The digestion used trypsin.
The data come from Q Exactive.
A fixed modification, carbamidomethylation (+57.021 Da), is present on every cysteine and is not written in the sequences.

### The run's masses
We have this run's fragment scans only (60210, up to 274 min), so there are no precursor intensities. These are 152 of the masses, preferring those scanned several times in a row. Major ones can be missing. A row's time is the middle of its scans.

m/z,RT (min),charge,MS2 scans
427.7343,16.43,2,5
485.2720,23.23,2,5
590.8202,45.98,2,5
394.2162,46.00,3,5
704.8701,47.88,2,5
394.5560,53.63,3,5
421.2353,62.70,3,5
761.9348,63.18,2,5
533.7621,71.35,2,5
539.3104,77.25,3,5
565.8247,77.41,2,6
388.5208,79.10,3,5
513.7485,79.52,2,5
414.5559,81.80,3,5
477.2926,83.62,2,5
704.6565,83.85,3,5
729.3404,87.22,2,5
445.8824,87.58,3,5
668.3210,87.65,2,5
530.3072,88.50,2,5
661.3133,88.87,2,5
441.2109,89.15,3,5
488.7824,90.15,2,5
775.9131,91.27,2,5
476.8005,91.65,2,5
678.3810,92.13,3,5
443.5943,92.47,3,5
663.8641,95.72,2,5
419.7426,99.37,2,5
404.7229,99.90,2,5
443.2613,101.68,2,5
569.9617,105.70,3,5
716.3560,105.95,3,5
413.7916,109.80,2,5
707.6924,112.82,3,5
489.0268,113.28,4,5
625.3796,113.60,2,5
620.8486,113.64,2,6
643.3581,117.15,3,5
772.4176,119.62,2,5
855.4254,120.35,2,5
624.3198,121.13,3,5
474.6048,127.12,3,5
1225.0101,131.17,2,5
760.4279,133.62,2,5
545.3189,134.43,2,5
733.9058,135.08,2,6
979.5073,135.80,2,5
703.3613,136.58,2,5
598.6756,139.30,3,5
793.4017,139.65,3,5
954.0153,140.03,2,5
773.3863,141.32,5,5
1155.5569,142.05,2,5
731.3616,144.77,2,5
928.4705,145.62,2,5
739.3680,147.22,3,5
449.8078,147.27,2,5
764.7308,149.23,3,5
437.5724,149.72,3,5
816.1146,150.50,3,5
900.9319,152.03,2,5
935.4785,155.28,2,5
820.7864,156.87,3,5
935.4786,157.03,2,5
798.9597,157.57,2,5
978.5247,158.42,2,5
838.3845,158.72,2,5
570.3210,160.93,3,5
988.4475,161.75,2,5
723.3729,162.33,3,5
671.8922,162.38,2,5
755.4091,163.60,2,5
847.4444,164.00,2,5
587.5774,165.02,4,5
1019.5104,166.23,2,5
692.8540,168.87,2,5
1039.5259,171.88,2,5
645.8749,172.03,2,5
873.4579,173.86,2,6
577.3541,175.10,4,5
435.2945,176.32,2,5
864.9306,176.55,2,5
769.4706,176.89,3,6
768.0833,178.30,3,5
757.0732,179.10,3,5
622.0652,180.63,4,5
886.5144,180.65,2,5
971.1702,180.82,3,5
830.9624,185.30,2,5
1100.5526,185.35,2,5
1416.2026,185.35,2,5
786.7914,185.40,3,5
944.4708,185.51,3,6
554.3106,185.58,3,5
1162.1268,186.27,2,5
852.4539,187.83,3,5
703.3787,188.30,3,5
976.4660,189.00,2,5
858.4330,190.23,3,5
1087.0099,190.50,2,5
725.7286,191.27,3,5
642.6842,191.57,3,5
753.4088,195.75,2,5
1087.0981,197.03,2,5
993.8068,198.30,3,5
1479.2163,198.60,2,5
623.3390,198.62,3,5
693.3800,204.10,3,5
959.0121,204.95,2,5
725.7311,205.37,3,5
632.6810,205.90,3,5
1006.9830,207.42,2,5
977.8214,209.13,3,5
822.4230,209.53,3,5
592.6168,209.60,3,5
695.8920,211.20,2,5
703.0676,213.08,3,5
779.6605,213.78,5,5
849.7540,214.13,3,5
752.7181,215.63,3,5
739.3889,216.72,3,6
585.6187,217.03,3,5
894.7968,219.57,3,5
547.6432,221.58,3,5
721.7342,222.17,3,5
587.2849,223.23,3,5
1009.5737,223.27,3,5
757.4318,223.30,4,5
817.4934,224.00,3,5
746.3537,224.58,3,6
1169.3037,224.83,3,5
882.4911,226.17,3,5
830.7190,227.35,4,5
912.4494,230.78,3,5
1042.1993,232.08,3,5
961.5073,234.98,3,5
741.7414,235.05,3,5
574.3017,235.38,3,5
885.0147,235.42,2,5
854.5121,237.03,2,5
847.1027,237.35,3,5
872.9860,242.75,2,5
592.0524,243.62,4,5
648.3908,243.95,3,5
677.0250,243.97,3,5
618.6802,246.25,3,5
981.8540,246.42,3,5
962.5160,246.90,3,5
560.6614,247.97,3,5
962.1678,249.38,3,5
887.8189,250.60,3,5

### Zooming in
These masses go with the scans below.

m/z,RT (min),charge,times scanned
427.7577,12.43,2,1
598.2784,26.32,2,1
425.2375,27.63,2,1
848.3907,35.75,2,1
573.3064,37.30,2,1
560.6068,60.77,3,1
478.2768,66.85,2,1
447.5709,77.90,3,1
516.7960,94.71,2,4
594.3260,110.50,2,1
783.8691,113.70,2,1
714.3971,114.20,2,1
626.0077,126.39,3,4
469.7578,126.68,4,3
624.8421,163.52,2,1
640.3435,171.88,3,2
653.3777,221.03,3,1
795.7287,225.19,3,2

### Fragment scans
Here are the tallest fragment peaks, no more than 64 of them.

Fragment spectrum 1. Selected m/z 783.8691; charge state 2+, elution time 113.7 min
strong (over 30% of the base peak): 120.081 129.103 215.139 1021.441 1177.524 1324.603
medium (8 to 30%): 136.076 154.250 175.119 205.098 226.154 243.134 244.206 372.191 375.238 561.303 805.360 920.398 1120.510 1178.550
Best match: EIFGVTDEDADSIR
Est. probability: 0.99
Peaks accounted for: 1021.441 (y9); 215.139 (a2); 120.081 (imm. F); 1324.603 (y12); 1177.524 (y11); 920.398 (y8); 805.360 (y7); 375.238 (y3); 1120.510 (y10); 175.119 (y1); 243.134 (b2); 561.303 (y5); 372.191 (b3-H2O); 205.098 (int. FG)

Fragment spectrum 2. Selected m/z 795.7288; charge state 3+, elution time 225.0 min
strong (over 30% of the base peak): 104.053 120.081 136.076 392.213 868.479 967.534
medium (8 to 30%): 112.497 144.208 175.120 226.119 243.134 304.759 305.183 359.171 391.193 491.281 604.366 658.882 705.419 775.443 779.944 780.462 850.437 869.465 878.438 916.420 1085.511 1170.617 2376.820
Best match: LEQEASENLGMAMIYTLVSSAK
Est. probability: 0.90
Peaks accounted for: 868.479 (y8); 392.213 (y4); 104.053 (imm. M); 136.076 (imm. Y); 491.281 (y5); 705.419 (y7); 604.366 (y6); 305.183 (y3); 243.134 (b2)

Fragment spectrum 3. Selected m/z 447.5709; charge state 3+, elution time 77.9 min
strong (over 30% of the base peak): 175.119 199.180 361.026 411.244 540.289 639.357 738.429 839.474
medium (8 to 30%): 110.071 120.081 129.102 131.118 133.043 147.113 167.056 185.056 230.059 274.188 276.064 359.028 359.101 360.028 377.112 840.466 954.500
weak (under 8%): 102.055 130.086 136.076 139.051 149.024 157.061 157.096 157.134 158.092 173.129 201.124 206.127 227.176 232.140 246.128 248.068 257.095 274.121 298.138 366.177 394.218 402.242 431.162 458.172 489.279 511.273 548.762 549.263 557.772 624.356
Best match: LLCDTVVEHVR
Est. probability: 0.99
Peaks accounted for: 639.357 (y5); 199.180 (a2); 540.289 (y4); 839.474 (y7); 738.429 (y6); 175.119 (y1); 411.244 (y3); 133.043 (imm. C(cam)); 276.064 (int. CD); 377.112 (int. CDT); 954.500 (y8); 359.101 (int. CDT-H2O); 110.071 (imm. H); 274.188 (y2); 173.129 (int. TV-CO); 227.176 (b2); 557.772 (y9^2+); 102.055 (imm. E); 201.124 (int. TV); 366.177 (int. VEH); 549.263 (y9-H2O^2+ isotope); 274.121 (int. LC); 394.218 (y3-NH3); 158.092 (y1-NH3); 548.762 (y9-H2O^2+); 206.127 (y3^2+); 246.128 (int. LC-CO); 248.068 (int. CD-CO)

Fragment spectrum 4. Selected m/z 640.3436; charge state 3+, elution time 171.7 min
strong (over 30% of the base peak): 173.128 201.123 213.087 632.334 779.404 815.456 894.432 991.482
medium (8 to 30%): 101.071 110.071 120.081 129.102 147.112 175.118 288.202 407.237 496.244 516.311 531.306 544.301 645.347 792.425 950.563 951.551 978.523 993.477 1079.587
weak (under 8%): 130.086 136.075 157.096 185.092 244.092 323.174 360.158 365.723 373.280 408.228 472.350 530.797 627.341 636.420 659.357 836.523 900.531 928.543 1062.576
Best match: (carb)-ILHHTIGLPDFSQELR
Est. probability: 0.90
Peaks accounted for: 991.482 (y8); 894.432 (y7); 779.404 (y6); 815.456 (b7); 632.334 (y5); 213.087 (int. PD); 129.102 (a1); 120.081 (imm. F); 101.071 (imm. Q); 645.347 (b5); 110.071 (imm. H); 288.202 (y2); 175.118 (y1); 496.244 (y8^2+); 544.301 (b4); 407.237 (b3); 928.543 (b8); 408.228 (b7^2+); 185.092 (int. PD-CO); 627.341 (b5-H2O); 360.158 (int. PDF); 157.096 (b1); 323.174 (b5^2+)

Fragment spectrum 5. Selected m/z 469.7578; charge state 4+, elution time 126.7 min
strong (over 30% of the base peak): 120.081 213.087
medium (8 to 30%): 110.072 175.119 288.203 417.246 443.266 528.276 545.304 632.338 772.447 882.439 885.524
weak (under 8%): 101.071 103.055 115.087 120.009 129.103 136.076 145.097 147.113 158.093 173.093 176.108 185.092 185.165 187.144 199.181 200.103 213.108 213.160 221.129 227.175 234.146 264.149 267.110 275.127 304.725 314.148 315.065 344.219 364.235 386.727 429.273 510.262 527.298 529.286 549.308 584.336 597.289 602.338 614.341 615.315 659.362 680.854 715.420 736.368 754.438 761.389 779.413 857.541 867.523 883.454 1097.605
Relative to scan 4, this peptide measures about 43.01 Da lighter. The peaks in common include scan 4's y1, y2 and y5. Shifted by that mass, divided by the ion's charge: scan 4's b3 to 364.235, b5 to 602.338, b7 to 772.447, b7^2+ to 386.727, b8 to 885.524.
Best match: ILHHTIGLPDFSQELR
Est. probability: 0.99
Peaks accounted for: 120.081 (imm. F); 213.087 (int. PD); 545.304 (y4); 772.447 (b7); 632.338 (y5); 288.203 (y2); 417.246 (y3); 175.119 (y1); 885.524 (b8); 110.072 (imm. H); 528.276 (y4-NH3); 443.266 (b8^2+); 615.315 (y5-NH3); 101.071 (imm. Q); 386.727 (b7^2+); 602.338 (b5); 549.308 (b10^2+); 199.181 (a2); 364.235 (b3); 754.438 (b7-H2O); 867.523 (b8-H2O); 857.541 (a8); 761.389 (y6-H2O); 185.092 (int. PD-CO); 264.149 (y4-H2O^2+); 1097.605 (b10); 158.093 (y1-NH3); 527.298 (y4-H2O); 584.336 (b5-H2O); 715.420 (b6); 275.127 (int. HH); 227.175 (b2)

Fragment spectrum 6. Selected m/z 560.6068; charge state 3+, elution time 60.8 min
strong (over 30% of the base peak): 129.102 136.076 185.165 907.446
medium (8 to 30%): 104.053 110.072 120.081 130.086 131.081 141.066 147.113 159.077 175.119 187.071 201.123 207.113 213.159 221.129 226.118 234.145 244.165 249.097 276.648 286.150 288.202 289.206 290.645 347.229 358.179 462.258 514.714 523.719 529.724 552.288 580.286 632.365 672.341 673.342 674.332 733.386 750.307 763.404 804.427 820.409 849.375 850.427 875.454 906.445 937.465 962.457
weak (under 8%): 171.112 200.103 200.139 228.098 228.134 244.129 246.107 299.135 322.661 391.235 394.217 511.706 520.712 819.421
Best match: ADKQHFSSM(ox)GLDLSK
Est. probability: 0.90
Runners-up: ADKQH(ox)FSSMGLDLSK (prob. 0.05)
Peaks accounted for, assuming the first: 129.102 (y1-H2O); 234.145 (y2); 147.113 (y1); 632.365 (y6); 159.077 (a2); 110.072 (imm. H); 580.286 (b5); 130.086 (y1-NH3); 347.229 (y3); 462.258 (y4); 120.081 (imm. F); 104.053 (imm. M); 552.288 (a5); 290.645 (b5^2+); 187.071 (b2); 394.217 (int. KQH)

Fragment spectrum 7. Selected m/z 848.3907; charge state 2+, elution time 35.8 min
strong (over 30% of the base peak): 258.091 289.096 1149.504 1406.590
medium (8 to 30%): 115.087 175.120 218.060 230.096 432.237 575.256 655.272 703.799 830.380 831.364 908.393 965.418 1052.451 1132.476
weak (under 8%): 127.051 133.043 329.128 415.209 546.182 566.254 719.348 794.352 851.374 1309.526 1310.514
Best match: none found

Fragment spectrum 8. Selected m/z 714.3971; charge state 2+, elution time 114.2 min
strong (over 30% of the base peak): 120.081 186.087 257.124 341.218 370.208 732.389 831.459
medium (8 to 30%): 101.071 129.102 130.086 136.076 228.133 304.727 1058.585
Best match: (carb)-AAALNIVPTSTGAAK
Est. probability: 0.40
Peaks accounted for: 732.389 (y8); 257.124 (b3); 186.087 (b2); 831.459 (y9); 341.218 (int. LNI); 370.208 (b4); 129.102 (y1-H2O); 1058.585 (y11); 228.133 (int. LN); 130.086 (y1-NH3)

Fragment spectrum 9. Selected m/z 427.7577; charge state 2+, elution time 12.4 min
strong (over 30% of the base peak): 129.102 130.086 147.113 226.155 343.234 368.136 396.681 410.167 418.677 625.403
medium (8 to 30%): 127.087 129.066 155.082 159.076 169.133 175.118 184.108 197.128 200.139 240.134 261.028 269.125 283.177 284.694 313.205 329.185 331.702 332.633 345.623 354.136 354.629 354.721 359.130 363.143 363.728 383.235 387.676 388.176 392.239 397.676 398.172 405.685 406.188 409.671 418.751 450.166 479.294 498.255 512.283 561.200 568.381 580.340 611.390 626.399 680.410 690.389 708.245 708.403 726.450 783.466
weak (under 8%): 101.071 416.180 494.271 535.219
Best match: AGTGPKPVK
Est. probability: 0.99
Peaks accounted for: 129.102 (y1-H2O); 147.113 (y1); 130.086 (y1-NH3); 343.234 (y3); 625.403 (y6); 392.239 (y8^2+); 363.728 (y7^2+); 313.205 (y6^2+); 568.381 (y5); 129.066 (b2); 708.403 (b8); 418.751 (precursor-H2O^2+); 283.177 (int. GPK); 726.450 (y7); 783.466 (y8); 383.235 (y8-H2O^2+); 354.721 (y7-H2O^2+); 690.389 (b8-H2O); 512.283 (b6); 269.125 (b4-H2O); 680.410 (a8); 284.694 (y5^2+); 101.071 (a2); 494.271 (b6-H2O)

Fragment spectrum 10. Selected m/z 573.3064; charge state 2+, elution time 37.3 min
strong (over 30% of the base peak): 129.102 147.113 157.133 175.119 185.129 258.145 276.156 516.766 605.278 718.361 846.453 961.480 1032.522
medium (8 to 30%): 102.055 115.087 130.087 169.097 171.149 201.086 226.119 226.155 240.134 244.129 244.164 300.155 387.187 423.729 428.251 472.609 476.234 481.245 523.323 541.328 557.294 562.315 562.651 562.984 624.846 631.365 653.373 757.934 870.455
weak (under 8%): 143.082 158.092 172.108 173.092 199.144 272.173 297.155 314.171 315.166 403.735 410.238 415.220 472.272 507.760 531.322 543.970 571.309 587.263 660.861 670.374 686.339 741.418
Best match: LADKLEAEEK
Est. probability: 0.99
Peaks accounted for: 129.102 (y1-H2O); 718.361 (y6); 157.133 (a2); 961.480 (y8); 605.278 (y5); 516.766 (y9^2+); 147.113 (y1); 276.156 (y2); 258.145 (y2-H2O); 185.129 (b2); 1032.522 (y9); 846.453 (y7); 130.087 (y1-NH3); 481.245 (y8^2+); 476.234 (y4); 244.129 (int. DK); 423.729 (y7^2+); 541.328 (b5); 523.323 (b5-H2O); 300.155 (b3); 870.455 (b8); 387.187 (y3-H2O); 428.251 (b4); 201.086 (int. EA); 102.055 (imm. E); 315.166 (int. ADK); 741.418 (b7); 587.263 (y5-H2O); 670.374 (b6); 507.760 (y9-H2O^2+); 415.220 (y7-NH3^2+); 314.171 (int. LEA); 410.238 (b4-H2O); 173.092 (int. EA-CO)

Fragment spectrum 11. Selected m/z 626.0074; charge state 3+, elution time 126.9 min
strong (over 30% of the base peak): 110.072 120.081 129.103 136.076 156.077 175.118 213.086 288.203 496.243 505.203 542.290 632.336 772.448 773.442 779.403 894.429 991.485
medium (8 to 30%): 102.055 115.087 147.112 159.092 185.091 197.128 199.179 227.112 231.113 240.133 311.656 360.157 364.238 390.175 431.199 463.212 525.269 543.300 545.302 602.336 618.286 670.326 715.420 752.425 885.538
The same neutral mass as scan 5, at another charge and at about the same time. The peaks in common include that scan's b5, b6, b7, b8, y1, y2, y4 and y5.
Best match: ILHHTIGLPDFSQELR
Est. probability: 0.99
Peaks accounted for: 894.429 (y7); 991.485 (y8); 110.072 (imm. H); 779.403 (y6); 632.336 (y5); 120.081 (imm. F); 772.448 (b7); 213.086 (int. PD); 496.243 (y8^2+); 175.118 (y1); 288.203 (y2); 185.091 (int. PD-CO); 602.336 (b5); 199.179 (a2); 885.538 (b8); 545.302 (y4); 715.420 (b6); 364.238 (b3); 102.055 (imm. E); 360.157 (int. PDF)

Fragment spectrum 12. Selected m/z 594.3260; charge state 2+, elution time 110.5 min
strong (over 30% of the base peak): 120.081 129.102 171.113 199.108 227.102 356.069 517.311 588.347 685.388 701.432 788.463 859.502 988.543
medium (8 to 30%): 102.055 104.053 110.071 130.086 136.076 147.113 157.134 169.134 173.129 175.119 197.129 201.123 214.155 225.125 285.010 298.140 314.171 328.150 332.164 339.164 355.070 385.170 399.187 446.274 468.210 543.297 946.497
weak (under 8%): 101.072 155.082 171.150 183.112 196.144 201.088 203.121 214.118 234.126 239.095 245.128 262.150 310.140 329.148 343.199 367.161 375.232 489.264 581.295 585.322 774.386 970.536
Best match: TPEASIAAALSR with an M+1 precursor
Est. probability: 0.99
Peaks accounted for: 859.502 (y9); 588.347 (y6); 788.463 (y8); 988.543 (y10); 199.108 (b2); 171.113 (a2); 517.311 (y5); 701.432 (y7); 227.102 (int. PE); 543.297 (y11^2+); 328.150 (b3); 102.055 (imm. E); 298.140 (int. PEA); 175.119 (y1); 173.129 (int. SI-CO); 201.123 (int. SI); 468.210 (b5-H2O); 446.274 (y4); 399.187 (b4); 385.170 (int. PEAS); 581.295 (b6-H2O); 970.536 (y10-H2O); 310.140 (b3-H2O); 343.199 (int. ASIA); 262.150 (y2); 183.112 (int. SI-H2O); 245.128 (y2-NH3); 201.088 (int. EA); 214.118 (int. AAA); 375.232 (y3)

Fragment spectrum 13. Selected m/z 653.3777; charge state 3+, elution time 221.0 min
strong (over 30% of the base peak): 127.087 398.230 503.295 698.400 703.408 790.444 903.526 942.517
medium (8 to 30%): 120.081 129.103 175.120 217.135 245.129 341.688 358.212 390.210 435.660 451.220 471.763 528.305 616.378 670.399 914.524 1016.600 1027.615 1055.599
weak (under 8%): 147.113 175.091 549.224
Best match: FRSPPLPFLLSSLLQSR
Est. probability: 0.99
Peaks accounted for: 790.444 (y7); 698.400 (b6); 903.526 (y8); 942.517 (b8); 398.230 (b7^2+); 703.408 (y6); 503.295 (y4); 245.129 (int. PF); 471.763 (b8^2+); 120.081 (imm. F); 1055.599 (b9); 616.378 (y5); 390.210 (y3); 528.305 (b9^2+); 914.524 (a8); 1027.615 (a9); 217.135 (int. PF-CO); 175.120 (y1); 358.212 (int. LPF); 1016.600 (y9)

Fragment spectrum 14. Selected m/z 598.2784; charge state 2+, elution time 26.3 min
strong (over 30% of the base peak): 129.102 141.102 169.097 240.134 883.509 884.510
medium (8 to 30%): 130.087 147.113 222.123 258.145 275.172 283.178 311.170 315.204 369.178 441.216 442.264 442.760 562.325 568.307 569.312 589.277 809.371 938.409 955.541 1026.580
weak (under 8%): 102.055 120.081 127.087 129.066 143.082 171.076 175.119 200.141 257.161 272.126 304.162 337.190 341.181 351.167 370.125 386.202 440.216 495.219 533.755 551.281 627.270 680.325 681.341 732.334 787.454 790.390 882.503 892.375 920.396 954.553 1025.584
Best match: EKEEEFEQK
Est. probability: 0.99
Peaks accounted for: 240.134 (b2-H2O); 129.102 (y1-H2O); 938.409 (y7); 258.145 (b2); 369.178 (b3-H2O); 589.277 (precursor-H2O^2+); 275.172 (y2); 809.371 (y6); 130.087 (y1-NH3); 147.113 (y1); 551.281 (y4); 386.202 (y3-H2O); 920.396 (y7-H2O); 533.755 (y8^2+); 102.055 (a1); 257.161 (y2-H2O); 627.270 (b5-H2O); 120.081 (imm. F); 680.325 (y5)

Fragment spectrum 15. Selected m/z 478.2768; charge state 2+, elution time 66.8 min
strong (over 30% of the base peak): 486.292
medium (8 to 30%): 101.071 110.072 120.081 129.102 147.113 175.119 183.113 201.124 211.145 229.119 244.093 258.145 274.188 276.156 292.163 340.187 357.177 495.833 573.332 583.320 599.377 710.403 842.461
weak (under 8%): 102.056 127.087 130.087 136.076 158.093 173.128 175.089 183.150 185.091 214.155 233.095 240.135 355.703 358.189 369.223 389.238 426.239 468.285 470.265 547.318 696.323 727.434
Best match: LDQIPIEK
Est. probability: 0.99
Peaks accounted for: 486.292 (y4); 129.102 (y1-H2O); 842.461 (y7); 201.124 (a2); 101.071 (imm. Q); 340.187 (int. PIE); 229.119 (b2); 599.377 (y5); 710.403 (y6-NH3); 276.156 (y2); 211.145 (int. IP); 357.177 (b3); 147.113 (y1); 258.145 (y2-H2O); 244.093 (int. DQ); 183.150 (int. IP-CO); 727.434 (y6); 130.087 (y1-NH3); 470.265 (b4); 102.056 (imm. E); 389.238 (y3); 468.285 (y4-H2O)

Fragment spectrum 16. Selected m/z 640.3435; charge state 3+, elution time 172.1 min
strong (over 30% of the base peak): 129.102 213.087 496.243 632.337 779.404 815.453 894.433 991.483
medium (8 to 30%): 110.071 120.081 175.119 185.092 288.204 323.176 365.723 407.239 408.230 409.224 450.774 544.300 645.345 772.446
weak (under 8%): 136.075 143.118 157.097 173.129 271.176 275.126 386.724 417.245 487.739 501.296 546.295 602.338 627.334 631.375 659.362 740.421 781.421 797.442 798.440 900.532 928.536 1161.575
The same precursor as scan 4 and at about the same time. The peaks in common include that scan's b8, y1, y2, y5, y6, y7, y8 and y8^2+.
Best match: (carb)-ILHHTIGLPDFSQELR
Est. probability: 0.90
Peaks accounted for: 991.483 (y8); 779.404 (y6); 894.433 (y7); 815.453 (b7); 632.337 (y5); 213.087 (int. PD); 496.243 (y8^2+); 129.102 (a1); 120.081 (imm. F); 408.230 (b7^2+); 110.071 (imm. H); 544.300 (b4); 645.345 (b5); 288.204 (y2); 175.119 (y1); 407.239 (b3); 185.092 (int. PD-CO); 323.176 (b5^2+); 928.536 (b8); 417.245 (y3); 157.097 (b1); 627.334 (b5-H2O); 740.421 (b6-H2O); 275.126 (int. HH); 271.176 (y2-NH3); 797.442 (b7-H2O)

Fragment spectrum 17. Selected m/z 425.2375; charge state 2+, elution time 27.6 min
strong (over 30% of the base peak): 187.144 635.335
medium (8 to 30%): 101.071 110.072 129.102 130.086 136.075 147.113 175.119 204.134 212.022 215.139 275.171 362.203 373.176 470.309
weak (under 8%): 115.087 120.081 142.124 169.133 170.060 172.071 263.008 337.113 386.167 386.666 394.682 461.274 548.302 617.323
Best match: TLSSVSAGK
Est. probability: 0.99
Peaks accounted for: 187.144 (a2); 635.335 (y7); 129.102 (y1-H2O); 362.203 (y4); 147.113 (y1); 215.139 (b2); 204.134 (y2); 130.086 (y1-NH3); 275.171 (y3); 461.274 (y5); 617.323 (y7-H2O); 548.302 (y6)

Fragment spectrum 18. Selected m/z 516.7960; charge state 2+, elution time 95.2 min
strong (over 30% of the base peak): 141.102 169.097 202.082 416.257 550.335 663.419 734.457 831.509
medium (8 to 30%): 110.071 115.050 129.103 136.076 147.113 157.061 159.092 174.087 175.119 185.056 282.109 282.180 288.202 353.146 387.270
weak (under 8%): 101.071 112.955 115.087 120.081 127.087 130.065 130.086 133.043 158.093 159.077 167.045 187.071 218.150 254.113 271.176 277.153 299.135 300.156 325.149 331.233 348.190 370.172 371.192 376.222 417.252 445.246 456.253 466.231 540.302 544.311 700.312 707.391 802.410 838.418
Best match: SNPALYVLR
Est. probability: 0.99
Peaks accounted for: 831.509 (y7); 663.419 (y5); 734.457 (y6); 550.335 (y4); 169.097 (int. PA); 416.257 (y7^2+); 141.102 (int. PA-CO); 202.082 (b2); 175.119 (y1); 185.056 (b2-NH3); 387.270 (y3); 282.180 (int. PAL); 282.109 (b3-NH3); 353.146 (b4-NH3); 136.076 (imm. Y); 174.087 (a2); 288.202 (y2); 271.176 (y2-NH3); 445.246 (int. PALY); 299.135 (b3); 370.172 (b4); 544.311 (int. PALYV); 376.222 (int. LYV); 348.190 (int. ALY); 277.153 (int. LY); 158.093 (y1-NH3); 466.231 (b5-NH3)

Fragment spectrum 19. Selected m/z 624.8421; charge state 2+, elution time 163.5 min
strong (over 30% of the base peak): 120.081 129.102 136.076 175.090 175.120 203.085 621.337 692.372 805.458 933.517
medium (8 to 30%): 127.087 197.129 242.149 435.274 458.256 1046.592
Best match: AMIQLAGELFR
Est. probability: 0.99
Peaks accounted for: 692.372 (y6); 805.458 (y7); 933.517 (y8); 120.081 (imm. F); 175.120 (y1); 203.085 (b2); 621.337 (y5); 175.090 (a2); 1046.592 (y9); 242.149 (int. IQ); 458.256 (y8-H2O^2+); 435.274 (y3)

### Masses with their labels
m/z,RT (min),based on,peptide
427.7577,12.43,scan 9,AGTGPKPVK
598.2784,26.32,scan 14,EKEEEFEQK
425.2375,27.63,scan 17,TLSSVSAGK
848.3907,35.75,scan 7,unlabelled
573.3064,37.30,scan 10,LADKLEAEEK
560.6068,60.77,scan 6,ADKQHFSSM(ox)GLDLSK (site uncertain)
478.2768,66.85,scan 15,LDQIPIEK
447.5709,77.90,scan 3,LLCDTVVEHVR
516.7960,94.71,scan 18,SNPALYVLR
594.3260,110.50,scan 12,TPEASIAAALSR with an M+1 precursor
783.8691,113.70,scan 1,EIFGVTDEDADSIR
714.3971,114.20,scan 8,(carb)-AAALNIVPTSTGAAK (only a guess)
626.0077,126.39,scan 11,ILHHTIGLPDFSQELR
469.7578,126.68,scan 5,ILHHTIGLPDFSQELR
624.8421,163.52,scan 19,AMIQLAGELFR
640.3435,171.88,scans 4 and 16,(carb)-ILHHTIGLPDFSQELR
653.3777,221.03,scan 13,FRSPPLPFLLSSLLQSR
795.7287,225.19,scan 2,LEQEASENLGMAMIYTLVSSAK